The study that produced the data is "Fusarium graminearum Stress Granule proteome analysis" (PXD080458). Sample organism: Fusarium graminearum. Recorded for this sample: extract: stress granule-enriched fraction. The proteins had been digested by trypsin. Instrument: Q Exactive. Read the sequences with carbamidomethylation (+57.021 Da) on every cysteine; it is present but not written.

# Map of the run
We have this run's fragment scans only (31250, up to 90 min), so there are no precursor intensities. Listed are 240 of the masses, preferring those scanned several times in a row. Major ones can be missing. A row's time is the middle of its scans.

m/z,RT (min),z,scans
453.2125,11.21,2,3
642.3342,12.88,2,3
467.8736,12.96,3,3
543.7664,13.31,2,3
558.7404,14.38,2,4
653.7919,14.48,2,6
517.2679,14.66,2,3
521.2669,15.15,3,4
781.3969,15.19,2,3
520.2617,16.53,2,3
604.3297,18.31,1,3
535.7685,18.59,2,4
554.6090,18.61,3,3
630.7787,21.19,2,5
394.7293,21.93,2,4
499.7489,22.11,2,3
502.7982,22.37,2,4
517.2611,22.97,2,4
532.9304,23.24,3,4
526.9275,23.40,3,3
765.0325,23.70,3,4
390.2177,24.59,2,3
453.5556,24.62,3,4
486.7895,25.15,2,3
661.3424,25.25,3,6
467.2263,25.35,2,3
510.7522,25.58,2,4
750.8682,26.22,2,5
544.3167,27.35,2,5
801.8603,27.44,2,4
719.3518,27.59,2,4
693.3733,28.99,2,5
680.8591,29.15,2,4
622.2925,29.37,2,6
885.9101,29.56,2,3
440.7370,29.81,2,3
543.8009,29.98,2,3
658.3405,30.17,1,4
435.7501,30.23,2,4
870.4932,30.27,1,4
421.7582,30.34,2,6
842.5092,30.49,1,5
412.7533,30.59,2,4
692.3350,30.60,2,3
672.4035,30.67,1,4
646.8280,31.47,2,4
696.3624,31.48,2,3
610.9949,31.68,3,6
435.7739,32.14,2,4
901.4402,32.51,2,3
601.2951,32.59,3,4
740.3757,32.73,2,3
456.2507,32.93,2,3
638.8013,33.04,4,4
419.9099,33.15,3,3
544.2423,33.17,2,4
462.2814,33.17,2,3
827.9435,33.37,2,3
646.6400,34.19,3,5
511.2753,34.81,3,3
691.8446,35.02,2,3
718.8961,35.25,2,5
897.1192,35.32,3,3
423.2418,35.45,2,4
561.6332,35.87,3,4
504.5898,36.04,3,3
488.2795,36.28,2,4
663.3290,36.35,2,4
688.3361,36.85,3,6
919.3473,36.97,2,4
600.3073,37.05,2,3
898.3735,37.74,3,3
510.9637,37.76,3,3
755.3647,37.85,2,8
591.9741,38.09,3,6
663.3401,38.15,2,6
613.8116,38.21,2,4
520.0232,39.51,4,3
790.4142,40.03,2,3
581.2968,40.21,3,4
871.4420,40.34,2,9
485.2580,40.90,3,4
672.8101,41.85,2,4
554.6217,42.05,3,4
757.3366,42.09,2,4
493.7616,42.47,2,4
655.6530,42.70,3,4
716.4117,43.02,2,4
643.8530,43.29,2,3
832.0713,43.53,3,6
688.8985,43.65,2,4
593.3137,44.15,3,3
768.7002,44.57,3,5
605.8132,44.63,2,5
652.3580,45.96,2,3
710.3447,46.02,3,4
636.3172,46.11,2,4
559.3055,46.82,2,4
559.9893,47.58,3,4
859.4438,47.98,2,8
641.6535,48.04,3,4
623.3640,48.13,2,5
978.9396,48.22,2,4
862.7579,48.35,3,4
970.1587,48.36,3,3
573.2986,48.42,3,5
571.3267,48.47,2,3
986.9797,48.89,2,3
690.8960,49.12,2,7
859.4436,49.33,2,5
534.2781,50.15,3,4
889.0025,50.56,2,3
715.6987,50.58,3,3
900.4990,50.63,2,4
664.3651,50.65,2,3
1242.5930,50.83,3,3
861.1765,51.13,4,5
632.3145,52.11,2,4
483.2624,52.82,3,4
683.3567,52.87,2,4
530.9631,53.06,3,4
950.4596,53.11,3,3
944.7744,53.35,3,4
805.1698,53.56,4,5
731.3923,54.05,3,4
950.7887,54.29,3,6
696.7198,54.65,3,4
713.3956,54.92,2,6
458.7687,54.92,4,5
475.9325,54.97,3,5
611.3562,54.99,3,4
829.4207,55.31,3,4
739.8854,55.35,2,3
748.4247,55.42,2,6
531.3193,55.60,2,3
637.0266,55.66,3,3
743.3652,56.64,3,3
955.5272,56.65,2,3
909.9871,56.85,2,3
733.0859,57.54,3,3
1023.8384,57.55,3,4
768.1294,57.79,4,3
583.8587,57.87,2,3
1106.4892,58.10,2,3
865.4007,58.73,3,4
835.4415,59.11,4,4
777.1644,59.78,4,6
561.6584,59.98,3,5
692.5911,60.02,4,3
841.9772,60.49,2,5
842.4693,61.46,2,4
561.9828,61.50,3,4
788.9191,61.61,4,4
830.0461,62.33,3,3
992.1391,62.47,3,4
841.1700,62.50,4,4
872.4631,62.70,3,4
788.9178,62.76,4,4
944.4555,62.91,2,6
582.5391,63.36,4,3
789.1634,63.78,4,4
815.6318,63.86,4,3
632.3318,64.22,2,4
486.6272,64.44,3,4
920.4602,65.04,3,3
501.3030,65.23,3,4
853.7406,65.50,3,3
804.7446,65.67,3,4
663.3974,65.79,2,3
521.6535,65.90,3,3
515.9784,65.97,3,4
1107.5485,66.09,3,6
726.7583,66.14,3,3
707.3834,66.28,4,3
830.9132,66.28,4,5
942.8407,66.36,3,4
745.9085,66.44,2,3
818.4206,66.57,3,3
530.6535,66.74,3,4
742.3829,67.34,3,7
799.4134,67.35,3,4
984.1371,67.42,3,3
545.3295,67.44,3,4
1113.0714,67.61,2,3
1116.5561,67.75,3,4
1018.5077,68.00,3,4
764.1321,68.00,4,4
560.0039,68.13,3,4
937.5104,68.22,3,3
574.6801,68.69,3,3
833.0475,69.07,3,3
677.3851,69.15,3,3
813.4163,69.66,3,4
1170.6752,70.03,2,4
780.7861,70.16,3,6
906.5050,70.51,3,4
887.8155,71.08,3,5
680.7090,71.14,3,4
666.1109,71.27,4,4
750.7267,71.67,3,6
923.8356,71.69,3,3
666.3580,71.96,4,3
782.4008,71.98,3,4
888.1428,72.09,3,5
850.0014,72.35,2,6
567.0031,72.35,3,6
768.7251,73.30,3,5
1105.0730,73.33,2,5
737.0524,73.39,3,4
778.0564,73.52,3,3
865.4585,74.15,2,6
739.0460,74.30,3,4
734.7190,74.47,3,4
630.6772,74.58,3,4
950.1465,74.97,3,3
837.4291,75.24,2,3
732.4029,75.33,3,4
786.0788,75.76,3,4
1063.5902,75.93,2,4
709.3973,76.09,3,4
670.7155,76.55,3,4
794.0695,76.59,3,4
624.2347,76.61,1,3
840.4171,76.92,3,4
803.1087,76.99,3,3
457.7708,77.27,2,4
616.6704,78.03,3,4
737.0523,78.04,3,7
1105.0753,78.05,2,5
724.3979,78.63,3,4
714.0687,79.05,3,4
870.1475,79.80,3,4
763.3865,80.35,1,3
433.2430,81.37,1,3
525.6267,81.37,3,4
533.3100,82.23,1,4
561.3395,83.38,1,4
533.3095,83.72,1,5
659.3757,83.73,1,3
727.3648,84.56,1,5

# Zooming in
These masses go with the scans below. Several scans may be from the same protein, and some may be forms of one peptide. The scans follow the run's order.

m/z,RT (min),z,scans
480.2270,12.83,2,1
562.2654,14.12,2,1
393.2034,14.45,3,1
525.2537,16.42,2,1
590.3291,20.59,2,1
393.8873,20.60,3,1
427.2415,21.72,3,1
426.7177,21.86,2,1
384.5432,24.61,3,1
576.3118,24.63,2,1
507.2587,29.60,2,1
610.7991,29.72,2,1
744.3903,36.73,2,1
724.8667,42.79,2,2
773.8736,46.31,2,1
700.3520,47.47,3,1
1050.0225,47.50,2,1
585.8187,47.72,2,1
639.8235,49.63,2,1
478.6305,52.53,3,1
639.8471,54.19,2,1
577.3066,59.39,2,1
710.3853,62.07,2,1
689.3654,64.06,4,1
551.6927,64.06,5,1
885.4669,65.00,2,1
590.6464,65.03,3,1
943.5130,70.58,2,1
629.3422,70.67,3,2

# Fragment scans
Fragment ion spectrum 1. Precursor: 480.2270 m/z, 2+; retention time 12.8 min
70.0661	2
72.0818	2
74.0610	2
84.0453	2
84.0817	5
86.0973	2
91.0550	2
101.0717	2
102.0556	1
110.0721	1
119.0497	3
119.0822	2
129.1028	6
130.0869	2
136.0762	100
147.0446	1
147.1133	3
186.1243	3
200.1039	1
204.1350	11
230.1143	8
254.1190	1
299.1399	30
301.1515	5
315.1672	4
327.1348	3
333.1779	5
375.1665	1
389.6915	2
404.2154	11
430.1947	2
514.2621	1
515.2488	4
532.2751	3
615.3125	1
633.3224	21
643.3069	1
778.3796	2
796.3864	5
Explained peaks: 147.1133 is y1 +K; 204.1350 is y2 +G; 333.1779 is y3 +E; 404.2154 is y4 +A; 532.2751 is y5 +Q; 633.3224 is y6 +T; 796.3864 is y7 +Y; 327.1348 is b2 +YY; 129.1028 is y1-H2O; 130.0869 is y1-NH3; 186.1243 is y2-H2O; 315.1672 is y3-H2O; 514.2621 is y5-H2O; 515.2488 is y5-NH3; 615.3125 is y6-H2O; 778.3796 is y7-H2O; 389.6915 is y7-H2O^2; 299.1399 is a2; 200.1039 is QA internal; 230.1143 is TQ internal; 301.1515 is TQA internal; 430.1947 is TQAE internal; 74.0610 is imm. T; 84.0453 is imm. E-H2O; 84.0817 is imm. K-NH3; 101.0717 is imm. Q; 102.0556 is imm. E; 136.0762 is imm. Y
Candidates, best first:
- YYTQAEGK (prob. 0.99)
Protein: Uncharacterized protein (FUG_LOCUS562294, A0A4U9F5E6, Gibberella zeae)

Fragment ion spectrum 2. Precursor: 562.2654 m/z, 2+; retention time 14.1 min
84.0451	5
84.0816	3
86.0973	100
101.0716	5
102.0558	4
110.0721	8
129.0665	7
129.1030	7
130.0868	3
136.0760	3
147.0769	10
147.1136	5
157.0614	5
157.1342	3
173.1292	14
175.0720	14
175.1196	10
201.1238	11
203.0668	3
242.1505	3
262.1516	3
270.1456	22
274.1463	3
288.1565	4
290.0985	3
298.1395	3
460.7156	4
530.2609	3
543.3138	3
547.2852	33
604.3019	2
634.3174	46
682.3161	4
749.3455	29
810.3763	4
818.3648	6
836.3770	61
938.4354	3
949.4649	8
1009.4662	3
Explained peaks: 175.1196 is y1 +R; 262.1516 is y2 +S; 547.2852 is y5 +PST; 274.1463 is y5^2; 634.3174 is y6 +S; 749.3455 is y7 +D; 836.3770 is y8 +S; 949.4649 is y9 +L; 175.0720 is b2 +SS; 288.1565 is b3 +L; 530.2609 is y5-NH3; 818.3648 is y8-H2O; 157.0614 is b2-H2O; 270.1456 is b3-H2O; 147.0769 is a2; 173.1292 is SL-CO internal; 201.1238 is SL internal; 203.0668 is SD internal; 290.0985 is SDS internal; 86.0973 is imm. L/I
Candidates, best first:
- SSLSDSPSTSR (prob. 0.99)
Protein: Choline kinase N-terminal domain-containing protein (FUG_LOCUS187948, A0A2H3FCH3, Gibberella zeae)

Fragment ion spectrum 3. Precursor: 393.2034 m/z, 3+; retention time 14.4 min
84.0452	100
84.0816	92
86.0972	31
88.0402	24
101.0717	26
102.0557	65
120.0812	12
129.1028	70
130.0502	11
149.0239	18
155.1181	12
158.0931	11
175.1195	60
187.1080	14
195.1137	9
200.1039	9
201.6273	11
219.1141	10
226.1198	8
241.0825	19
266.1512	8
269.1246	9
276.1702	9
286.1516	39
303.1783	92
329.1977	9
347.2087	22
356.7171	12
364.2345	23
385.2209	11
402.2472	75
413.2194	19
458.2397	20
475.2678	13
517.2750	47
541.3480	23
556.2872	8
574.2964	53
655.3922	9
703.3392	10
Explained peaks: 175.1195 is y1 +R; 303.1783 is y2 +Q; 402.2472 is y3 +V; 201.6273 is y3^2; 517.2750 is y4 +D; 574.2964 is y5 +G; 703.3392 is y6 +E; 276.1702 is b2 +KF; 347.2087 is b3 +A; 475.2678 is b4 +Q; 158.0931 is y1-NH3; 286.1516 is y2-NH3; 385.2209 is y3-NH3; 556.2872 is y5-H2O; 329.1977 is b3-H2O; 458.2397 is b4-NH3; 200.1039 is AQ internal; 219.1141 is FA internal; 84.0452 is imm. E-H2O; 84.0816 is imm. K-NH3; 88.0402 is imm. D; 101.0717 is imm. Q; 102.0557 is imm. E; 120.0812 is imm. F
Candidates, best first:
- KFAQEGDVQR (prob. 0.99)
Protein: Uncharacterized protein (FUG_LOCUS562294, A0A4U9F5E6, Gibberella zeae)

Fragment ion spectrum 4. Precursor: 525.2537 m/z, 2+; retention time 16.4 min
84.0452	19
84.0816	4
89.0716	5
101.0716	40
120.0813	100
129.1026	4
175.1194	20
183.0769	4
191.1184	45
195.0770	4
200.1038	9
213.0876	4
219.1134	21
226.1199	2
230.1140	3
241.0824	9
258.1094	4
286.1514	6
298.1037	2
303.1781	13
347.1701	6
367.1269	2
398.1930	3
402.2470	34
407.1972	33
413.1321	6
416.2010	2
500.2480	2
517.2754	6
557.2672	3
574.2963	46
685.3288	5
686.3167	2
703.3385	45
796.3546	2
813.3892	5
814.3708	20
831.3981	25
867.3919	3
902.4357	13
Against scan 3, the neutral mass is about 128.10 Da lighter. Recurring here: that scan's y1, y2, y3, y4, y5 and y6. Moved by the same mass: scan 3's b3 to 219.1134 (b2 here), b4 to 347.1701 (b3 here).
Explained peaks: 175.1194 is y1 +R; 303.1781 is y2 +Q; 402.2470 is y3 +V; 517.2754 is y4 +D; 574.2963 is y5 +G; 703.3385 is y6 +E; 831.3981 is y7 +Q; 416.2010 is y7^2; 902.4357 is y8 +A; 219.1134 is b2 +FA; 347.1701 is b3 +Q; 286.1514 is y2-NH3; 500.2480 is y4-NH3; 557.2672 is y5-NH3; 685.3288 is y6-H2O; 686.3167 is y6-NH3; 813.3892 is y7-H2O; 814.3708 is y7-NH3; 407.1972 is y7-H2O^2; 191.1184 is a2; 200.1038 is AQ internal; 230.1140 is QE-CO internal; 258.1094 is QE internal; 84.0452 is imm. E-H2O; 101.0716 is imm. Q; 120.0813 is imm. F
Candidates, best first:
- FAQEGDVQR (prob. 0.99)
Protein: Uncharacterized protein (FUG_LOCUS562294, A0A4U9F5E6, Gibberella zeae)

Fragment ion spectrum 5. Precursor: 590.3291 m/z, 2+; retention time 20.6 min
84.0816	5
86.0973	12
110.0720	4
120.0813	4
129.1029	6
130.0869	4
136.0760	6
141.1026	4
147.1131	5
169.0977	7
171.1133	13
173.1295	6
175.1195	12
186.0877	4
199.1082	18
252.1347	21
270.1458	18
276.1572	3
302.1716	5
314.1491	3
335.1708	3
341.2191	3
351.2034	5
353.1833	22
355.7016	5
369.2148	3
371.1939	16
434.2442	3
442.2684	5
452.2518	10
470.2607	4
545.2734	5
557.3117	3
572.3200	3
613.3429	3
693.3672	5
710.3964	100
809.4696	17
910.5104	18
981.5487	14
Explained peaks: 175.1195 is y1 +R; 613.3429 is y5; 710.3964 is y6 +P; 355.7016 is y6^2; 809.4696 is y7 +V; 910.5104 is y8 +T; 981.5487 is y9 +A; 199.1082 is b2 +TP; 270.1458 is b3 +A; 371.1939 is b4 +T; 470.2607 is b5 +V; 693.3672 is y6-NH3; 252.1347 is b3-H2O; 353.1833 is b4-H2O; 452.2518 is b5-H2O; 171.1133 is a2; 442.2684 is a5; 141.1026 is PA-CO internal; 169.0977 is PA internal; 302.1716 is TVT internal; 369.2148 is PATV internal; 110.0720 is imm. H
Candidates, best first:
- TPATVPTVTHR (prob. 0.99)
Protein: Uncharacterized protein (FUG_LOCUS562294, A0A4U9F5E6, Gibberella zeae)

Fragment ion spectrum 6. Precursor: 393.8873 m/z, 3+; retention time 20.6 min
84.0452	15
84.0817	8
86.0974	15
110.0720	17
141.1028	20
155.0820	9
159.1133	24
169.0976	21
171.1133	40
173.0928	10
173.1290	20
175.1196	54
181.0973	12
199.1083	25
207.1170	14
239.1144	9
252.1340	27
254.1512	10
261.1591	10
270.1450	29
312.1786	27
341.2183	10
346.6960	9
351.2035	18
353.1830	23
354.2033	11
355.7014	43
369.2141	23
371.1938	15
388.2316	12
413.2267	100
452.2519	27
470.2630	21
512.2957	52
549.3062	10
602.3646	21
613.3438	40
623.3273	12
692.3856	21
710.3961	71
The same neutral mass as scan 5, in a different charge state and at about the same time. The peaks in common include scan 5's b2, b3, b4, b5, y1, y5, y6 and y6^2.
Explained peaks: 175.1196 is y1 +R; 312.1786 is y2 +H; 413.2267 is y3 +T; 207.1170 is y3^2; 512.2957 is y4 +V; 613.3438 is y5 +T; 710.3961 is y6 +P; 355.7014 is y6^2; 199.1083 is b2 +TP; 270.1450 is b3 +A; 371.1938 is b4 +T; 470.2630 is b5 +V; 692.3856 is y6-H2O; 346.6960 is y6-H2O^2; 181.0973 is b2-H2O; 252.1340 is b3-H2O; 353.1830 is b4-H2O; 452.2519 is b5-H2O; 549.3062 is b6-H2O; 171.1133 is a2; 141.1028 is PA-CO internal; 155.0820 is AT-H2O internal; 169.0976 is PA internal; 173.0928 is AT internal; 239.1144 is TH internal; 369.2141 is PATV internal; 110.0720 is imm. H
Candidates, best first:
- TPATVPTVTHR (prob. 0.95)
Protein: Uncharacterized protein (FUG_LOCUS562294, A0A4U9F5E6, Gibberella zeae)

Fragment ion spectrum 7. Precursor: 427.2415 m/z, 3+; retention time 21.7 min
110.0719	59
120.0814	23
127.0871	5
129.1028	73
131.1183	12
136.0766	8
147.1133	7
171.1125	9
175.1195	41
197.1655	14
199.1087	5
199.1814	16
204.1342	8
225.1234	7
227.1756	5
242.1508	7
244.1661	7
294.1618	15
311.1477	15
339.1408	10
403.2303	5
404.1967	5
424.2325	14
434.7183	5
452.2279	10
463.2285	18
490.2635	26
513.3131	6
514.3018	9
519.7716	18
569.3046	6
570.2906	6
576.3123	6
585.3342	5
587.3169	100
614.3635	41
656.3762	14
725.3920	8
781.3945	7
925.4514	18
Explained peaks: 175.1195 is y1 +R; 403.2303 is y3 +LD; 490.2635 is y4 +S; 587.3169 is y5 +P; 294.1618 is y5^2; 781.3945 is y7 +GH; 434.7183 is y8^2 +S; 925.4514 is y9 +G; 463.2285 is y9^2; 519.7716 is y10^2 +L; 576.3123 is y11^2 +L; 569.3046 is y5-H2O; 570.2906 is y5-NH3; 171.1125 is LG internal; 199.1814 is LL-CO internal; 227.1756 is LL internal; 339.1408 is GSGH internal; 110.0719 is imm. H
Candidates, best first:
- KLLGSGHPSLDR (prob. 0.99)
Protein: Uncharacterized protein (FUG_LOCUS562294, A0A4U9F5E6, Gibberella zeae)

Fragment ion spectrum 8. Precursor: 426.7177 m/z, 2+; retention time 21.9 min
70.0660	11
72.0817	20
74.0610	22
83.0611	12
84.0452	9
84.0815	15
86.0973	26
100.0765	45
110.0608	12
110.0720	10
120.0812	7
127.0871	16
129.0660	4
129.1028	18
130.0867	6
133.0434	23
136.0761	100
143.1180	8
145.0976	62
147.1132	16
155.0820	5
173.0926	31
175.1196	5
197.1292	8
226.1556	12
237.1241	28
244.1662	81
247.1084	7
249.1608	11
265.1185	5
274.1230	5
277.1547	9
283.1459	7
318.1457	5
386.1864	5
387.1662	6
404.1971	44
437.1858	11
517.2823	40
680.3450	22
Explained peaks: 147.1132 is y1 +K; 244.1662 is y2 +P; 404.1971 is y3 +C; 517.2823 is y4 +L; 680.3450 is y5 +Y; 173.0926 is b2 +AT; 129.1028 is y1-H2O; 130.0867 is y1-NH3; 226.1556 is y2-H2O; 386.1864 is y3-H2O; 387.1662 is y3-NH3; 155.0820 is b2-H2O; 318.1457 is b3-H2O; 145.0976 is a2; 237.1241 is TY-CO internal; 247.1084 is TY-H2O internal; 249.1608 is YL-CO internal; 265.1185 is TY internal; 274.1230 is LC internal; 277.1547 is YL internal; 437.1858 is YLC internal; 70.0660 is imm. P; 74.0610 is imm. T; 84.0815 is imm. K-NH3; 86.0973 is imm. L/I; 133.0434 is imm. C(cam); 136.0761 is imm. Y
Candidates, best first:
- ATYLCPK (prob. 0.99)
Protein: Uncharacterized protein (FUG_LOCUS562294, A0A4U9F5E6, Gibberella zeae)

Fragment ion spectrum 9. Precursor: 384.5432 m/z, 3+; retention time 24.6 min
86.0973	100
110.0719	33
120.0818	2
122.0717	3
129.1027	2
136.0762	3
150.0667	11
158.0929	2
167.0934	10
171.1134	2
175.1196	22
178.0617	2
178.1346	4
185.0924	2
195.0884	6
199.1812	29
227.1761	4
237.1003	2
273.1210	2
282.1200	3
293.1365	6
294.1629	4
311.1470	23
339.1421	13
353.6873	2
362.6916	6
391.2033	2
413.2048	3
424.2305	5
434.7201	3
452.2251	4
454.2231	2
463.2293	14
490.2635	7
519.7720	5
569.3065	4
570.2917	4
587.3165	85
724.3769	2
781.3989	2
Relative to scan 7, the neutral mass is about 128.09 Da lighter. The peaks in common include that scan's y1, y4, y5, y5^2, y7, y8^2, y9^2 and y10^2.
Explained peaks: 175.1196 is y1 +R; 490.2635 is y4 +SLD; 587.3165 is y5 +P; 294.1629 is y5^2; 724.3769 is y6 +H; 362.6916 is y6^2; 781.3989 is y7 +G; 391.2033 is y7^2; 434.7201 is y8^2 +S; 463.2293 is y9^2 +G; 519.7720 is y10^2 +L; 227.1761 is b2 +LL; 158.0929 is y1-NH3; 273.1210 is y2-NH3; 569.3065 is y5-H2O; 570.2917 is y5-NH3; 353.6873 is y6-H2O^2; 454.2231 is y9-H2O^2; 199.1812 is a2; 167.0934 is GH-CO internal; 171.1134 is LG internal; 185.0924 is PS internal; 195.0884 is GH internal; 282.1200 is SGH internal; 339.1421 is GSGH internal; 413.2048 is PSLD internal; 86.0973 is imm. L/I; 110.0719 is imm. H
Candidates, best first:
- LLGSGHPSLDR (prob. 0.99)
Protein: Uncharacterized protein (FUG_LOCUS562294, A0A4U9F5E6, Gibberella zeae)

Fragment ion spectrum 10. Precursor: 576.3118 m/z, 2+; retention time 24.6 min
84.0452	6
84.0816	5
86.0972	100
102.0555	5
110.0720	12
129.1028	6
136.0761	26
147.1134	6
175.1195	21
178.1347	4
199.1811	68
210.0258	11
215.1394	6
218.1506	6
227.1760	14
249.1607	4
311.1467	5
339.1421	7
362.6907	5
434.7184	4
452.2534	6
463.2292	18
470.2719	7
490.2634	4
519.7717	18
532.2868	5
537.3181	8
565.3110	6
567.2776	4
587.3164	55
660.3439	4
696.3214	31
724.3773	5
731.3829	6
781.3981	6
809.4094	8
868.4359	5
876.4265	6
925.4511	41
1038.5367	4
The same neutral mass as scan 9, at another charge and at about the same time. Shared peaks include that scan's y4, y5, y6, y6^2, y7, y8^2, y9^2 and y10^2.
Explained peaks: 175.1195 is y1 +R; 490.2634 is y4 +SLD; 587.3164 is y5 +P; 724.3773 is y6 +H; 362.6907 is y6^2; 781.3981 is y7 +G; 868.4359 is y8 +S; 434.7184 is y8^2; 925.4511 is y9 +G; 463.2292 is y9^2; 1038.5367 is y10 +L; 519.7717 is y10^2; 227.1760 is b2 +LL; 565.3110 is b6; 731.3829 is b8-H2O; 199.1811 is a2; 537.3181 is a6; 339.1421 is GSGH internal; 86.0972 is imm. L/I; 110.0720 is imm. H
Candidates, best first:
- LLGSGHPSLDR (prob. 0.99)
Protein: Uncharacterized protein (FUG_LOCUS562294, A0A4U9F5E6, Gibberella zeae)

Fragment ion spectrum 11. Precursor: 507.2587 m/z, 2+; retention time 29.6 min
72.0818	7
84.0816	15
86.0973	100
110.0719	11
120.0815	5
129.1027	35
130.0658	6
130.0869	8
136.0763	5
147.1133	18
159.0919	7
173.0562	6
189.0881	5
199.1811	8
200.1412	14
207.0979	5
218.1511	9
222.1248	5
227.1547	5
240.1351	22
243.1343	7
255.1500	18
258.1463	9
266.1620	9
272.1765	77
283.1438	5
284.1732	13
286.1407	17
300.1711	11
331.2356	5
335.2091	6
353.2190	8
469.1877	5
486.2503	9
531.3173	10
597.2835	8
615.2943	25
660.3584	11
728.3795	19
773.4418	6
Explained peaks: 147.1133 is y1 +K; 284.1732 is y2 +H; 486.2503 is y4 +MA; 615.2943 is y5 +E; 728.3795 is y6 +I; 173.0562 is b2 +DG; 286.1407 is b3 +L; 129.1027 is y1-H2O; 130.0869 is y1-NH3; 266.1620 is y2-H2O; 597.2835 is y5-H2O; 258.1463 is a3; 243.1343 is IE internal; 469.1877 is EMAH internal; 84.0816 is imm. K-NH3; 86.0973 is imm. L/I; 110.0719 is imm. H
Candidates, best first:
- DGLIEMAHK (prob. 0.99)
Protein: Uncharacterized protein (FUG_LOCUS562294, A0A4U9F5E6, Gibberella zeae)

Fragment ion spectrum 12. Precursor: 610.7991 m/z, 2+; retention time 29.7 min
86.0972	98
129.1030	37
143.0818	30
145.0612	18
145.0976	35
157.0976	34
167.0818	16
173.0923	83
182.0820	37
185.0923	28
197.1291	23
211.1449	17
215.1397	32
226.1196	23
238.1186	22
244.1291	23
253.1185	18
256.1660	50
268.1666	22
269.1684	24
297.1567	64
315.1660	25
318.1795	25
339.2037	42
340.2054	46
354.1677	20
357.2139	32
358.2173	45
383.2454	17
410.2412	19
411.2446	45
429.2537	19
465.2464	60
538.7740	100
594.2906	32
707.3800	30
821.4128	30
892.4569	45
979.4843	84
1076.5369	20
Explained peaks: 318.1795 is y3 +GNK; 465.2464 is y4 +F; 594.2906 is y5 +E; 707.3800 is y6 +L; 821.4128 is y7 +N; 892.4569 is y8 +A; 979.4843 is y9 +S; 1076.5369 is y10 +P; 538.7740 is y10^2; 145.0612 is b2 +GS; 129.1030 is y1-H2O; 244.1291 is y2-NH3; 86.0972 is imm. L/I
Candidates, best first:
- GSPSANLEFGNK (prob. 0.99)
Protein: Uncharacterized protein (FUG_LOCUS562294, A0A4U9F5E6, Gibberella zeae)

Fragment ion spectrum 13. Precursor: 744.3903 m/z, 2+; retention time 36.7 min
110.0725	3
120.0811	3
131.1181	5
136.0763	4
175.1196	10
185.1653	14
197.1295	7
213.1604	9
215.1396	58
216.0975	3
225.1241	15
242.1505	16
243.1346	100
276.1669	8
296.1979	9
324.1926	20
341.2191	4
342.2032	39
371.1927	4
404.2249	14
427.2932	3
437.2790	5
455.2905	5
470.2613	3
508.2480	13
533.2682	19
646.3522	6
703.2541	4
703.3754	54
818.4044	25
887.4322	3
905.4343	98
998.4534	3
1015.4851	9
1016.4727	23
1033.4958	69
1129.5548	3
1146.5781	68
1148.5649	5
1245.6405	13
Explained peaks: 175.1196 is y1 +R; 276.1669 is y2 +T; 404.2249 is y3 +Q; 533.2682 is y4 +E; 646.3522 is y5 +I; 703.3754 is y6 +G; 818.4044 is y7 +D; 905.4343 is y8 +S; 1033.4958 is y9 +Q; 1146.5781 is y10 +L; 1245.6405 is y11 +V; 243.1346 is b2 +EL; 342.2032 is b3 +V; 455.2905 is b4 +L; 887.4322 is y8-H2O; 1015.4851 is y9-H2O; 1016.4727 is y9-NH3; 508.2480 is y9-H2O^2; 1129.5548 is y10-NH3; 225.1241 is b2-H2O; 324.1926 is b3-H2O; 437.2790 is b4-H2O; 215.1396 is a2; 427.2932 is a4; 185.1653 is LV-CO internal; 213.1604 is LV internal; 216.0975 is QS internal; 242.1505 is LQ internal; 341.2191 is VLQ internal; 371.1927 is IEQ internal
Candidates, best first:
- ELVLQSDGIEQTR (prob. 0.99)
Protein: Uncharacterized protein (FUG_LOCUS562294, A0A4U9F5E6, Gibberella zeae)

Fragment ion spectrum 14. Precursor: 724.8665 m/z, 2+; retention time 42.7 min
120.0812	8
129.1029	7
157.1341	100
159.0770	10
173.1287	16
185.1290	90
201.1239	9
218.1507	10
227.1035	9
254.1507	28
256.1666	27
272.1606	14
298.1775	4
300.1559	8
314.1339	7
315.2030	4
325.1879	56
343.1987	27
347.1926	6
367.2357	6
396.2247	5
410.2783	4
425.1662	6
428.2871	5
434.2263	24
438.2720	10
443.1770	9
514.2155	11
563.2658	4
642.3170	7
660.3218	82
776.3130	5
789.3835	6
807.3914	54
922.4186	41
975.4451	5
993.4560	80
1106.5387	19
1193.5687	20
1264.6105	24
Explained peaks: 218.1507 is y2 +AK; 347.1926 is y3 +E; 434.2263 is y4 +S; 563.2658 is y5 +E; 660.3218 is y6 +P; 807.3914 is y7 +F; 922.4186 is y8 +D; 993.4560 is y9 +A; 1106.5387 is y10 +I; 1193.5687 is y11 +S; 1264.6105 is y12 +A; 185.1290 is b2 +AI; 256.1666 is b3 +A; 343.1987 is b4 +S; 129.1029 is y1-H2O; 201.1239 is y2-NH3; 642.3170 is y6-H2O; 789.3835 is y7-H2O; 975.4451 is y9-H2O; 325.1879 is b4-H2O; 438.2720 is b5-H2O; 157.1341 is a2; 315.2030 is a4; 159.0770 is AS internal; 227.1035 is PE internal; 254.1507 is IAS-H2O internal; 272.1606 is IAS internal; 300.1559 is IAD internal; 314.1339 is PES internal; 443.1770 is PESE internal; 514.2155 is PESEA internal; 120.0812 is imm. F
Candidates, best first:
- AIASIADFPESEAK (prob. 0.99)
Protein: Uncharacterized protein (FUG_LOCUS562294, A0A4U9F5E6, Gibberella zeae)

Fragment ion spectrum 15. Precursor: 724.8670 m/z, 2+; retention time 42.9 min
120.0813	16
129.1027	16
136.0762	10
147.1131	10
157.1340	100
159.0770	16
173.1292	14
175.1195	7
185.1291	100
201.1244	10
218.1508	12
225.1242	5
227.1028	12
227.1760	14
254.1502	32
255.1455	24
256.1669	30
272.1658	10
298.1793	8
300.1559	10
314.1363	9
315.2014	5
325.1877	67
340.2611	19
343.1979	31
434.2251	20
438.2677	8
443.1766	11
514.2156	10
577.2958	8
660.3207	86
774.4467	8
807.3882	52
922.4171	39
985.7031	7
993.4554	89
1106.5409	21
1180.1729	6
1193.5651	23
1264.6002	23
Same precursor as scan 14 and at about the same time. Shared peaks include that scan's y4, y6, y7, y8, y9, y10, y11 and y12.
Explained peaks: 147.1131 is y1 +K; 218.1508 is y2 +A; 434.2251 is y4 +SE; 660.3207 is y6 +PE; 807.3882 is y7 +F; 922.4171 is y8 +D; 993.4554 is y9 +A; 1106.5409 is y10 +I; 1193.5651 is y11 +S; 1264.6002 is y12 +A; 185.1291 is b2 +AI; 256.1669 is b3 +A; 343.1979 is b4 +S; 129.1027 is y1-H2O; 201.1244 is y2-NH3; 325.1877 is b4-H2O; 438.2677 is b5-H2O; 157.1340 is a2; 315.2014 is a4; 159.0770 is AS internal; 227.1028 is PE internal; 300.1559 is IAD internal; 314.1363 is PES internal; 443.1766 is PESE internal; 514.2156 is PESEA internal; 120.0813 is imm. F
Candidates, best first:
- AIASIADFPESEAK (prob. 0.99)
Protein: Uncharacterized protein (FUG_LOCUS562294, A0A4U9F5E6, Gibberella zeae)

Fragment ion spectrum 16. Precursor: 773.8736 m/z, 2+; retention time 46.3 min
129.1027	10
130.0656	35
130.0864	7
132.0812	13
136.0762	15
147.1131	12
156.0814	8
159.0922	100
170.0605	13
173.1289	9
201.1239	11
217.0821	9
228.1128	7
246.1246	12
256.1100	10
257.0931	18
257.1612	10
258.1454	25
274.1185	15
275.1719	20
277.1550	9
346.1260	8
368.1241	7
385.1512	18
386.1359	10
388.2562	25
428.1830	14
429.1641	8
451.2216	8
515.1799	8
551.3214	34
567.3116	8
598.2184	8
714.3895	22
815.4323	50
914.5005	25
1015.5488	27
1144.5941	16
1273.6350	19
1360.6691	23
Explained peaks: 147.1131 is y1 +K; 275.1719 is y2 +Q; 388.2562 is y3 +L; 551.3214 is y4 +Y; 714.3895 is y5 +Y; 815.4323 is y6 +T; 914.5005 is y7 +V; 1015.5488 is y8 +T; 1144.5941 is y9 +E; 1273.6350 is y10 +E; 1360.6691 is y11 +S; 274.1185 is b2 +WS; 129.1027 is y1-H2O; 130.0864 is y1-NH3; 257.1612 is y2-H2O; 258.1454 is y2-NH3; 256.1100 is b2-H2O; 385.1512 is b3-H2O; 246.1246 is a2; 173.1289 is TV-CO internal; 201.1239 is TV internal; 217.0821 is SE internal; 277.1550 is YL internal; 346.1260 is SEE internal; 428.1830 is TYY internal; 136.0762 is imm. Y; 159.0922 is imm. W
Candidates, best first:
- WSEETVTYYLQK (prob. 0.99)
Protein: Uncharacterized protein (FUG_LOCUS562294, A0A4U9F5E6, Gibberella zeae)

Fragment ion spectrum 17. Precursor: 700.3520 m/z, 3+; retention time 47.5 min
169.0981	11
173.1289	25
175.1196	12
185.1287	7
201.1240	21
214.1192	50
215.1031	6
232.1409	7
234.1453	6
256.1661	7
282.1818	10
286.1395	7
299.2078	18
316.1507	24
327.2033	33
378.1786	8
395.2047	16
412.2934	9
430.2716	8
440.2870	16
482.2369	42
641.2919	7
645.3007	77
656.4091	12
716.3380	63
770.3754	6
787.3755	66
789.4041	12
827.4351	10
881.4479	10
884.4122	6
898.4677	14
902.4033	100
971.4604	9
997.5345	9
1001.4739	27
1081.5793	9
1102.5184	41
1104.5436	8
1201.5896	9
Explained peaks: 175.1196 is y1 +R; 232.1409 is y2 +G; 395.2047 is y3 +Y; 482.2369 is y4 +S; 645.3007 is y5 +Y; 716.3380 is y6 +A; 787.3755 is y7 +A; 902.4033 is y8 +D; 1001.4739 is y9 +V; 1102.5184 is y10 +T; 1201.5896 is y11 +V; 214.1192 is b3 +AAA; 327.2033 is b4 +L; 440.2870 is b5 +L; 827.4351 is b9; 898.4677 is b10 +A; 997.5345 is b11 +V; 378.1786 is y3-NH3; 299.2078 is a4; 412.2934 is a5; 173.1289 is VT-CO internal; 185.1287 is AL internal; 201.1240 is VT internal; 215.1031 is VD internal; 256.1661 is AAL internal; 286.1395 is DAV internal; 316.1507 is TVD internal
Candidates, best first:
- AAALLGNTDAVTVDAAYSYGR (prob. 0.99)
Protein: Uncharacterized protein (FUG_LOCUS562294, A0A4U9F5E6, Gibberella zeae)

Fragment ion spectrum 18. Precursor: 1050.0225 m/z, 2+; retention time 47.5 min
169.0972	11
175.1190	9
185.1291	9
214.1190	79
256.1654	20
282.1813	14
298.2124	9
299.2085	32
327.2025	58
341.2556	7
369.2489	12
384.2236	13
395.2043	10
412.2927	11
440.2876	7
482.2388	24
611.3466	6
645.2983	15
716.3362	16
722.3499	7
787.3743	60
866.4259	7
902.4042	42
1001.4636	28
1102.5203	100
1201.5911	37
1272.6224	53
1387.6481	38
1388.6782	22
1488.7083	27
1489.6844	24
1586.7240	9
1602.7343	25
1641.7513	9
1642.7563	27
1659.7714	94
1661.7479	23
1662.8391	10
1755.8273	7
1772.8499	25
Same neutral mass as scan 17, in a different charge state and at about the same time. The peaks in common include scan 17's y4, y5, y6, y7, y8, y9, y10 and y11.
Explained peaks: 175.1190 is y1 +R; 395.2043 is y3 +YG; 482.2388 is y4 +S; 645.2983 is y5 +Y; 716.3362 is y6 +A; 787.3743 is y7 +A; 902.4042 is y8 +D; 1001.4636 is y9 +V; 1102.5203 is y10 +T; 1201.5911 is y11 +V; 1272.6224 is y12 +A; 1387.6481 is y13 +D; 1488.7083 is y14 +T; 1602.7343 is y15 +N; 1659.7714 is y16 +G; 1772.8499 is y17 +L; 214.1190 is b3 +AAA; 327.2025 is b4 +L; 440.2876 is b5 +L; 611.3466 is b7 +GN; 1641.7513 is y16-H2O; 1642.7563 is y16-NH3; 1755.8273 is y17-NH3; 299.2085 is a4; 412.2927 is a5; 185.1291 is AL internal; 256.1654 is AAL internal; 298.2124 is ALL internal; 369.2489 is AALL internal
Candidates, best first:
- AAALLGNTDAVTVDAAYSYGR (prob. 0.99)
Protein: Uncharacterized protein (FUG_LOCUS562294, A0A4U9F5E6, Gibberella zeae)

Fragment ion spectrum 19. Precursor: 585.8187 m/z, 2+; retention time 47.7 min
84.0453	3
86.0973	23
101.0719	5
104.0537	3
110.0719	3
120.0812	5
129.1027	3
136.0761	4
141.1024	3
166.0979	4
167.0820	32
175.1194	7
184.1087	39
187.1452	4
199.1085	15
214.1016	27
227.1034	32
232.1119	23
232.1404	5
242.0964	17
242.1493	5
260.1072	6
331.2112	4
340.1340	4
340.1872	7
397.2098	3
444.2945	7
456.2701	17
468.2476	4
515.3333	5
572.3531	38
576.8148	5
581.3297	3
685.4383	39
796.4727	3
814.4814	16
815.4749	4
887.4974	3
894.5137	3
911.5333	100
Explained peaks: 175.1194 is y1 +R; 232.1404 is y2 +G; 331.2112 is y3 +V; 444.2945 is y4 +L; 515.3333 is y5 +A; 572.3531 is y6 +G; 685.4383 is y7 +L; 814.4814 is y8 +E; 911.5333 is y9 +P; 456.2701 is y9^2; 260.1072 is b2 +QM; 796.4727 is y8-H2O; 894.5137 is y9-NH3; 242.0964 is b2-H2O; 340.1340 is b3-NH3; 101.0719 is a1; 232.1119 is a2; 576.8148 is prec-H2O^2; 199.1085 is PE-CO internal; 227.1034 is PE internal; 242.1493 is LGA internal; 340.1872 is PEL internal; 397.2098 is PELG internal; 468.2476 is PELGA internal; 581.3297 is PELGAL internal; 84.0453 is imm. E-H2O; 86.0973 is imm. L/I; 104.0537 is imm. M
Candidates, best first:
- QMPELGALVGR (prob. 0.99)
Protein: Uncharacterized protein (FUG_LOCUS562294, A0A4U9F5E6, Gibberella zeae)

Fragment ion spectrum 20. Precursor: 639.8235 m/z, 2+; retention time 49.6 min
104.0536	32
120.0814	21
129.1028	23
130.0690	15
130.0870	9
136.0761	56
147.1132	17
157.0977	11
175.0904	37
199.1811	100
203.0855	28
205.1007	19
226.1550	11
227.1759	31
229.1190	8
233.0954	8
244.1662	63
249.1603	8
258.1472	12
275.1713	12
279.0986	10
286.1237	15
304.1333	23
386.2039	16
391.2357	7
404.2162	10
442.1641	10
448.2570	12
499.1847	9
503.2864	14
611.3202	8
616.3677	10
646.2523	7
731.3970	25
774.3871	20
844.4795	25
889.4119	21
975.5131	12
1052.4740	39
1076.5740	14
Explained peaks: 147.1132 is y1 +K; 275.1713 is y2 +Q; 404.2162 is y3 +E; 503.2864 is y4 +V; 616.3677 is y5 +I; 731.3970 is y6 +D; 844.4795 is y7 +L; 975.5131 is y8 +M; 1076.5740 is y9 +T; 203.0855 is b2 +MA; 304.1333 is b3 +T; 129.1028 is y1-H2O; 130.0870 is y1-NH3; 258.1472 is y2-NH3; 386.2039 is y3-H2O; 286.1237 is b3-H2O; 175.0904 is a2; 104.0536 is imm. M
Candidates, best first:
- MATMLDIVEQK (prob. 0.99)
Protein: Chromosome 4, complete genome (FG09542.1, A0A0E0SEH5, Gibberella zeae)

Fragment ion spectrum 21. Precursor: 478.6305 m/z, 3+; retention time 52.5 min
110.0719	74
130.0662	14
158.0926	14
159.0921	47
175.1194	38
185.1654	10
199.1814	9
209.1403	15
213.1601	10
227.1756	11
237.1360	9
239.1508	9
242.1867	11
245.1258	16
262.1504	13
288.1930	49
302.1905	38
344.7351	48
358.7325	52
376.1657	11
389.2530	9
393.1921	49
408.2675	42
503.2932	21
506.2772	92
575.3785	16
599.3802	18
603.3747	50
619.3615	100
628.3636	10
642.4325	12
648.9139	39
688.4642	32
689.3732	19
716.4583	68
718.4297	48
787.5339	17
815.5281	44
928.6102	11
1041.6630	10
Explained peaks: 175.1194 is y1 +R; 262.1504 is y2 +S; 393.1921 is y3 +M; 506.2772 is y4 +L; 619.3615 is y5 +L; 718.4297 is y6 +V; 599.3802 is y10^2; 648.9139 is y11^2 +V; 237.1360 is b2 +HV; 603.3747 is b5 +RPL; 302.1905 is b5^2; 716.4583 is b6 +I; 358.7325 is b6^2; 815.5281 is b7 +V; 408.2675 is b7^2; 928.6102 is b8 +L; 158.0926 is y1-NH3; 245.1258 is y2-NH3; 376.1657 is y3-NH3; 209.1403 is a2; 575.3785 is a5; 688.4642 is a6; 787.5339 is a7; 185.1654 is IV-CO internal; 199.1814 is LI-CO internal; 213.1601 is IV internal; 227.1756 is LI internal; 110.0719 is imm. H
Candidates, best first:
- HVRPLIVLLMSR (prob. 0.99)
Protein: Uncharacterized protein (FUG_LOCUS562294, A0A4U9F5E6, Gibberella zeae)

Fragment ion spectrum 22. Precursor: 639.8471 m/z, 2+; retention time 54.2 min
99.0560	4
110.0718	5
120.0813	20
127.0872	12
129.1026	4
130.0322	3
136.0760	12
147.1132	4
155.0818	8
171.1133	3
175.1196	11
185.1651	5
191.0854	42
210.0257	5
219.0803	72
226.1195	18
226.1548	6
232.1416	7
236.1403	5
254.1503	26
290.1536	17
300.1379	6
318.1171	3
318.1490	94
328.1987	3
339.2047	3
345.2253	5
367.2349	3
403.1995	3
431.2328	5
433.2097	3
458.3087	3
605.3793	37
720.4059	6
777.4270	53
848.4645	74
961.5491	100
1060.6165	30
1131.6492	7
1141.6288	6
Explained peaks: 175.1196 is y1 +R; 232.1416 is y2 +G; 345.2253 is y3 +L; 458.3087 is y4 +L; 605.3793 is y5 +F; 720.4059 is y6 +D; 777.4270 is y7 +G; 848.4645 is y8 +A; 961.5491 is y9 +L; 1060.6165 is y10 +V; 1131.6492 is y11 +A; 219.0803 is b2 +M(ox)A; 318.1490 is b3 +V; 431.2328 is b4 +L; 328.1987 is y3-NH3; 155.0818 is b2-CH4SO; 254.1503 is b3-CH4SO; 300.1379 is b3-H2O; 367.2349 is b4-CH4SO; 191.0854 is a2; 290.1536 is a3; 171.1133 is AV internal; 433.2097 is GDFL internal; 120.0813 is imm. F
Candidates, best first:
- M(ox)AVLAGDFLLGR (prob. 0.99)
Protein: Uncharacterized protein (FUG_LOCUS562294, A0A4U9F5E6, Gibberella zeae)

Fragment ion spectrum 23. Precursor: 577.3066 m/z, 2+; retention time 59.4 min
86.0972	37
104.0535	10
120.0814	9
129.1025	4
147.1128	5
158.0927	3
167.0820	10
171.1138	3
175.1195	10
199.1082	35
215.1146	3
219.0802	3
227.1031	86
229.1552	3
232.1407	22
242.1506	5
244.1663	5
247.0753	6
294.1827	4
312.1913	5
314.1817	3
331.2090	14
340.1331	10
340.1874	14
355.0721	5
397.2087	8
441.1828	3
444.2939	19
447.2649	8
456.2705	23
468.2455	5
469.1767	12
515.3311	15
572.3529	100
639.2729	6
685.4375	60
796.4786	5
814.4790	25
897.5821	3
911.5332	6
Relative to scan 19, this peptide measures about 17.02 Da lighter. Recurring here: scan 19's y3, y4, y5, y6, y7, y8, y9 and y9^2.
Explained peaks: 175.1195 is y1 +R; 232.1407 is y2 +G; 331.2090 is y3 +V; 444.2939 is y4 +L; 515.3311 is y5 +A; 572.3529 is y6 +G; 685.4375 is y7 +L; 814.4790 is y8 +E; 911.5332 is y9 +P; 456.2705 is y9^2; 340.1331 is b3 +(pyro)-QMP; 469.1767 is b4 +E; 158.0927 is y1-NH3; 215.1146 is y2-NH3; 314.1817 is y3-NH3; 447.2649 is y9-H2O^2; 441.1828 is a4; 171.1138 is LG internal; 199.1082 is PE-CO internal; 227.1031 is PE internal; 242.1506 is LGA internal; 340.1874 is PEL internal; 397.2087 is PELG internal; 468.2455 is PELGA internal; 86.0972 is imm. L/I; 104.0535 is imm. M
Candidates, best first:
- (pyro)-QMPELGALVGR (prob. 0.99)
Protein: Uncharacterized protein (FUG_LOCUS562294, A0A4U9F5E6, Gibberella zeae)

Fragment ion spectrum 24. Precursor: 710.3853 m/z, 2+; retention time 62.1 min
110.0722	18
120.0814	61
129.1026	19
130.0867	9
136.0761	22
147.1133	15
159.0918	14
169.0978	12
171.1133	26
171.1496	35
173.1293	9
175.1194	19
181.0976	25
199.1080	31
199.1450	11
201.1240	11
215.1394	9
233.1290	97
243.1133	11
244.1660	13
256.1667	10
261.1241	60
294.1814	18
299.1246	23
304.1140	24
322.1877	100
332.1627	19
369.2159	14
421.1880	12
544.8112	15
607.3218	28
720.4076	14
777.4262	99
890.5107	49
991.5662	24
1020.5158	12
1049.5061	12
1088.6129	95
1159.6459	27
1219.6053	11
Explained peaks: 147.1133 is y1 +K; 991.5662 is y10; 1088.6129 is y11 +P; 544.8112 is y11^2; 1159.6459 is y12 +A; 261.1241 is b2 +M(ox)L; 332.1627 is b3 +A; 129.1026 is y1-H2O; 130.0867 is y1-NH3; 243.1133 is b2-H2O; 233.1290 is a2; 120.0814 is imm. F
Candidates, best first:
- M(ox)LAPIFISGGAAQK (prob. 0.50)
- something else (prob. 0.50)
Protein: Solute carrier family 40 member (FUG_LOCUS413237, A0A4E9ECC1, Gibberella zeae), if the peptide is right

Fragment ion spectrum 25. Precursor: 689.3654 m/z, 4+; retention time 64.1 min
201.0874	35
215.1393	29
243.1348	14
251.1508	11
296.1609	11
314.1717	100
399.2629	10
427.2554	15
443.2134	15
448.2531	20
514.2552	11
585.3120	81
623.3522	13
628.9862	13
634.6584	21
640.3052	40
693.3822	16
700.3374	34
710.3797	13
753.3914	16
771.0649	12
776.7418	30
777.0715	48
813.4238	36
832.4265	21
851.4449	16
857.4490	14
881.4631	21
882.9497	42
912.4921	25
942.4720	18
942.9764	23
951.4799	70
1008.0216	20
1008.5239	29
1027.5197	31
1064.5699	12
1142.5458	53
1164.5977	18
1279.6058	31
Explained peaks: 448.2531 is y4; 585.3120 is y5 +H; 700.3374 is y6 +D; 813.4238 is y7 +I; 912.4921 is y8 +V; 1027.5197 is y9 +D; 1142.5458 is y10 +D; 1279.6058 is y11 +H; 640.3052 is y11^2; 753.3914 is y13^2 +LL; 832.4265 is y15^2 +AS; 882.9497 is y16^2 +T; 951.4799 is y17^2 +H; 634.6584 is y17^3; 1008.0216 is y18^2 +I; 1064.5699 is y19^2 +L; 1164.5977 is y21^2 +AE; 776.7418 is y21^3; 857.4490 is y23^3 +EI; 314.1717 is b3 +LAE; 427.2554 is b4 +I; 942.4720 is y17-H2O^2; 296.1609 is b3-H2O; 399.2629 is a4; 201.0874 is AE internal; 215.1393 is EI-CO internal; 243.1348 is EI internal; 251.1508 is IH internal; 443.2134 is EIAE internal; 777.0715 is y21^3 iso1; 942.9764 is y17-H2O^2 iso1; 1008.5239 is y18^2 iso1
Candidates, best first:
- LAEIAELIHTASLLHDDVIDHSVSR (prob. 0.99)
Protein: Uncharacterized protein (FUG_LOCUS562294, A0A4U9F5E6, Gibberella zeae)

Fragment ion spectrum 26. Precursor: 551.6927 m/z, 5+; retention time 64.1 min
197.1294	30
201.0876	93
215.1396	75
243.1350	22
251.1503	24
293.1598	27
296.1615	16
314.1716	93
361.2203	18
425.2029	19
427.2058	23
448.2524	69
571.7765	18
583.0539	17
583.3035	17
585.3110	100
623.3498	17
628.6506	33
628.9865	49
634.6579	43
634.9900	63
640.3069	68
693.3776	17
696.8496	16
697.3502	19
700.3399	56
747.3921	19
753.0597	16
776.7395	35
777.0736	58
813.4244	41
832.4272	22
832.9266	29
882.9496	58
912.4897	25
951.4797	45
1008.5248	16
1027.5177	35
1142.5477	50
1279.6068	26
Same neutral mass as scan 25, at another charge and at about the same time. The peaks in common include scan 25's y10, y11, y11^2, y15^2, y16^2, y17^2, y17^3 and y21^3.
Explained peaks: 361.2203 is y3 +VSR; 448.2524 is y4 +S; 585.3110 is y5 +H; 293.1598 is y5^2; 700.3399 is y6 +D; 813.4244 is y7 +I; 912.4897 is y8 +V; 1027.5177 is y9 +D; 1142.5477 is y10 +D; 571.7765 is y10^2; 1279.6068 is y11 +H; 640.3069 is y11^2; 427.2058 is y11^3; 696.8496 is y12^2 +L; 832.4272 is y15^2 +ASL; 882.9496 is y16^2 +T; 951.4797 is y17^2 +H; 634.6579 is y17^3; 753.0597 is y20^3 +ELI; 776.7395 is y21^3 +A; 314.1716 is b3 +LAE; 296.1615 is b3-H2O; 201.0876 is AE internal; 215.1396 is EI-CO internal; 243.1350 is EI internal; 251.1503 is IH internal; 634.9900 is y17^3 iso1; 697.3502 is y12^2 iso1; 777.0736 is y21^3 iso1; 832.9266 is y15^2 iso1
Candidates, best first:
- LAEIAELIHTASLLHDDVIDHSVSR (prob. 0.99)
Protein: Uncharacterized protein (FUG_LOCUS562294, A0A4U9F5E6, Gibberella zeae)

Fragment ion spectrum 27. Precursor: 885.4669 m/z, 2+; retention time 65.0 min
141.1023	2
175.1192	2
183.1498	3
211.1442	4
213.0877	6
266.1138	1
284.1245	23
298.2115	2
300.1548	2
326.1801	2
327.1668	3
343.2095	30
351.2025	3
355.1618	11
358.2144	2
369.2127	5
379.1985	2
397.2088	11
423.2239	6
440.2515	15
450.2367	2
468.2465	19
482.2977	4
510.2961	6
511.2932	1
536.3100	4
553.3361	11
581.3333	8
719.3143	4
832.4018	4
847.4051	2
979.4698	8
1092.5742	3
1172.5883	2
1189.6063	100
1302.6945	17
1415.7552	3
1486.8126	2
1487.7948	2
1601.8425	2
Explained peaks: 175.1192 is y1 +R; 343.2095 is y3 +PA; 719.3143 is y6 +TCD; 832.4018 is y7 +I; 979.4698 is y8 +F; 1189.6063 is y10 +PI; 1302.6945 is y11 +L; 1486.8126 is y13 +AL; 1601.8425 is y14 +D; 284.1245 is b3 +APD; 355.1618 is b4 +A; 468.2465 is b5 +L; 581.3333 is b6 +L; 326.1801 is y3-NH3; 1172.5883 is y10-NH3; 266.1138 is b3-H2O; 450.2367 is b5-H2O; 141.1023 is a2; 327.1668 is a4; 440.2515 is a5; 553.3361 is a6; 183.1498 is LP-CO internal; 211.1442 is LP internal; 213.0877 is PD internal; 298.2115 is ALL internal; 300.1548 is DAL internal; 358.2144 is PIF internal; 397.2088 is PDAL internal; 510.2961 is PDALL internal
Candidates, best first:
- APDALLPIFITCDPAR (prob. 0.99)
Protein: Chromosome 4, complete genome (FG09542.1, A0A0E0SEH5, Gibberella zeae)

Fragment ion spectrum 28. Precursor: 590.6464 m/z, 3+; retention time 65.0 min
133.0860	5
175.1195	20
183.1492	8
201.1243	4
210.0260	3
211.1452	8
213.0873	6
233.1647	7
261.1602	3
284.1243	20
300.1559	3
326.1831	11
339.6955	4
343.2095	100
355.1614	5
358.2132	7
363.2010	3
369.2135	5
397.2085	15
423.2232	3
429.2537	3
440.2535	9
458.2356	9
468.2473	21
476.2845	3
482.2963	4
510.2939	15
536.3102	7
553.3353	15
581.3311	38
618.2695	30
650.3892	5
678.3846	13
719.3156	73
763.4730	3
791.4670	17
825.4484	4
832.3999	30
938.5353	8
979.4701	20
The same neutral mass as scan 27, at another charge and at about the same time. Recurring here: scan 27's b4, b5, b6, y1, y3, y6, y7 and y8.
Explained peaks: 175.1195 is y1 +R; 343.2095 is y3 +PA; 458.2356 is y4 +D; 618.2695 is y5 +C; 719.3156 is y6 +T; 832.3999 is y7 +I; 979.4701 is y8 +F; 284.1243 is b3 +APD; 355.1614 is b4 +A; 468.2473 is b5 +L; 581.3311 is b6 +L; 678.3846 is b7 +P; 791.4670 is b8 +I; 938.5353 is b9 +F; 326.1831 is y3-NH3; 440.2535 is a5; 553.3353 is a6; 650.3892 is a7; 763.4730 is a8; 183.1492 is LP-CO internal; 211.1452 is LP internal; 213.0873 is PD internal; 233.1647 is IF-CO internal; 261.1602 is IF internal; 300.1559 is DAL internal; 358.2132 is PIF internal; 397.2085 is PDAL internal; 510.2939 is PDALL internal
Candidates, best first:
- APDALLPIFITCDPAR (prob. 0.98)
Protein: Chromosome 4, complete genome (FG09542.1, A0A0E0SEH5, Gibberella zeae)

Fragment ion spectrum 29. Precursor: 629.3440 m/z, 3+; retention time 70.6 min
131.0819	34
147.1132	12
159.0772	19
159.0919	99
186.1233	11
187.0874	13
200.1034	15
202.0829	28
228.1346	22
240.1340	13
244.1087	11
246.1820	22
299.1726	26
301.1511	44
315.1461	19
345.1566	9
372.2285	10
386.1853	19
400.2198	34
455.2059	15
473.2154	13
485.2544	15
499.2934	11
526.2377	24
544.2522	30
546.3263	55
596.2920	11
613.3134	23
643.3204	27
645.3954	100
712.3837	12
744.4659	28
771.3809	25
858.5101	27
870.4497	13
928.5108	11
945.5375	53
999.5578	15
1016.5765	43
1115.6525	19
Explained peaks: 147.1132 is y1 +K; 246.1820 is y2 +V; 546.3263 is y5 +SNV; 645.3954 is y6 +V; 744.4659 is y7 +V; 858.5101 is y8 +N; 945.5375 is y9 +S; 1016.5765 is y10 +A; 1115.6525 is y11 +V; 159.0772 is b2 +SA; 345.1566 is b3 +W; 473.2154 is b5 +GA; 544.2522 is b6 +A; 643.3204 is b7 +V; 771.3809 is b8 +Q; 870.4497 is b9 +V; 928.5108 is y9-NH3; 999.5578 is y10-NH3; 455.2059 is b5-H2O; 526.2377 is b6-H2O; 131.0819 is a2; 200.1034 is GAA internal; 202.0829 is SN internal; 228.1346 is VQ internal; 244.1087 is WG internal; 299.1726 is AVQ internal; 301.1511 is SNV internal; 315.1461 is AWG internal; 386.1853 is AWGA internal; 400.2198 is SNVV internal; 159.0919 is imm. W
Candidates, best first:
- SAWGAAVQVASNVVSNVVK (prob. 0.99)
Protein: Uncharacterized protein (FUG_LOCUS562294, A0A4U9F5E6, Gibberella zeae)

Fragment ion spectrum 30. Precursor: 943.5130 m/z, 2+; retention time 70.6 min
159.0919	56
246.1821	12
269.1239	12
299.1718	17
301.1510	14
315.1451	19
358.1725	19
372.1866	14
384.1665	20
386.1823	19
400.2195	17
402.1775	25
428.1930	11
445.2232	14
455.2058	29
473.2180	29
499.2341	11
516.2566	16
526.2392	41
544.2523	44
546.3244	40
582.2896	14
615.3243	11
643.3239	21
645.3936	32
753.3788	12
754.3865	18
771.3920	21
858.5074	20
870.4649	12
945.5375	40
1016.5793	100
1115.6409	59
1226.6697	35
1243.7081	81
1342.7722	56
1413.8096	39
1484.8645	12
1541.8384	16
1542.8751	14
Same neutral mass as scan 29, in a different charge state and at about the same time. Shared peaks include that scan's b8, y2, y5, y6, y8, y9, y10 and y11.
Explained peaks: 246.1821 is y2 +VK; 546.3244 is y5 +SNV; 645.3936 is y6 +V; 858.5074 is y8 +NV; 945.5375 is y9 +S; 1016.5793 is y10 +A; 1115.6409 is y11 +V; 1243.7081 is y12 +Q; 1342.7722 is y13 +V; 1413.8096 is y14 +A; 1484.8645 is y15 +A; 402.1775 is b4; 473.2180 is b5 +A; 544.2523 is b6 +A; 643.3239 is b7 +V; 771.3920 is b8 +Q; 1226.6697 is y12-NH3; 384.1665 is b4-H2O; 455.2058 is b5-H2O; 526.2392 is b6-H2O; 753.3788 is b8-H2O; 445.2232 is a5; 516.2566 is a6; 615.3243 is a7; 299.1718 is AVQ internal; 301.1510 is SNV internal; 315.1451 is AWG internal; 372.1866 is VASN internal; 386.1823 is AWGA internal; 400.2195 is SNVV internal; 159.0919 is imm. W
Candidates, best first:
- SAWGAAVQVASNVVSNVVK (prob. 0.99)
Protein: Uncharacterized protein (FUG_LOCUS562294, A0A4U9F5E6, Gibberella zeae)

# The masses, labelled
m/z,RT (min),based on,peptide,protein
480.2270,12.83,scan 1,YYTQAEGK,Uncharacterized protein (A0A4U9F5E6)
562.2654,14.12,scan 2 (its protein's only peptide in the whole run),SSLSDSPSTSR,Choline kinase N-terminal domain-containing protein (A0A2H3FCH3) (rests on one peptide)
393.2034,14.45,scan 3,KFAQEGDVQR,Uncharacterized protein (A0A4U9F5E6)
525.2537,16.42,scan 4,FAQEGDVQR,Uncharacterized protein (A0A4U9F5E6)
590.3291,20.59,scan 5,TPATVPTVTHR,Uncharacterized protein (A0A4U9F5E6)
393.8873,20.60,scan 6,TPATVPTVTHR,Uncharacterized protein (A0A4U9F5E6)
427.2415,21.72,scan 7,KLLGSGHPSLDR,Uncharacterized protein (A0A4U9F5E6)
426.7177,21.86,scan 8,ATYLCPK,Uncharacterized protein (A0A4U9F5E6)
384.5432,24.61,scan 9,LLGSGHPSLDR,Uncharacterized protein (A0A4U9F5E6)
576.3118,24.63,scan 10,LLGSGHPSLDR,Uncharacterized protein (A0A4U9F5E6)
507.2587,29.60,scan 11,DGLIEMAHK,Uncharacterized protein (A0A4U9F5E6)
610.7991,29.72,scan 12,GSPSANLEFGNK,Uncharacterized protein (A0A4U9F5E6)
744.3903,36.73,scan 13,ELVLQSDGIEQTR,Uncharacterized protein (A0A4U9F5E6)
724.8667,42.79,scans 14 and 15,AIASIADFPESEAK,Uncharacterized protein (A0A4U9F5E6)
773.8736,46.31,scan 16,WSEETVTYYLQK,Uncharacterized protein (A0A4U9F5E6)
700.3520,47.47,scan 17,AAALLGNTDAVTVDAAYSYGR,Uncharacterized protein (A0A4U9F5E6)
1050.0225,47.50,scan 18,AAALLGNTDAVTVDAAYSYGR,Uncharacterized protein (A0A4U9F5E6)
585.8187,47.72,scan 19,QMPELGALVGR,Uncharacterized protein (A0A4U9F5E6)
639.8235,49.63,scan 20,MATMLDIVEQK,"Chromosome 4, complete genome (A0A0E0SEH5)"
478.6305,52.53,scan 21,HVRPLIVLLMSR,Uncharacterized protein (A0A4U9F5E6)
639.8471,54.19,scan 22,M(ox)AVLAGDFLLGR,Uncharacterized protein (A0A4U9F5E6)
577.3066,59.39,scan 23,(pyro)-QMPELGALVGR,Uncharacterized protein (A0A4U9F5E6)
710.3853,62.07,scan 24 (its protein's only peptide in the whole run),M(ox)LAPIFISGGAAQK (uncertain),"Solute carrier family 40 member (A0A4E9ECC1), if the peptide is right (rests on one peptide)"
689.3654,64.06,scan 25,LAEIAELIHTASLLHDDVIDHSVSR,Uncharacterized protein (A0A4U9F5E6)
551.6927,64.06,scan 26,LAEIAELIHTASLLHDDVIDHSVSR,Uncharacterized protein (A0A4U9F5E6)
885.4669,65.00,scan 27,APDALLPIFITCDPAR,"Chromosome 4, complete genome (A0A0E0SEH5)"
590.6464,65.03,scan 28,APDALLPIFITCDPAR,"Chromosome 4, complete genome (A0A0E0SEH5)"
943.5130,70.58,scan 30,SAWGAAVQVASNVVSNVVK,Uncharacterized protein (A0A4U9F5E6)
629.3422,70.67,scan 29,SAWGAAVQVASNVVSNVVK,Uncharacterized protein (A0A4U9F5E6)

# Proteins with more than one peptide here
- Scans 1, 3, 4, 5, 6, 7, 8, 9, 10, 11, 12, 13, 14, 15, 16, 17, 18, 19, 21, 22, 23, 25, 26, 29 and 30: 18 peptides of Uncharacterized protein (FUG_LOCUS562294, A0A4U9F5E6, Gibberella zeae). These scans cover residues 59-77, 105-116, 120-157, 200-224, 226-249, 293-304, 319-339, 384-404, 407-419 and 429-451 of its 457 residues.
- Scans 20, 27 and 28: 2 peptides of Chromosome 4, complete genome (FG09542.1, A0A0E0SEH5, Gibberella zeae). These scans cover residues 161-187 of its 282 residues.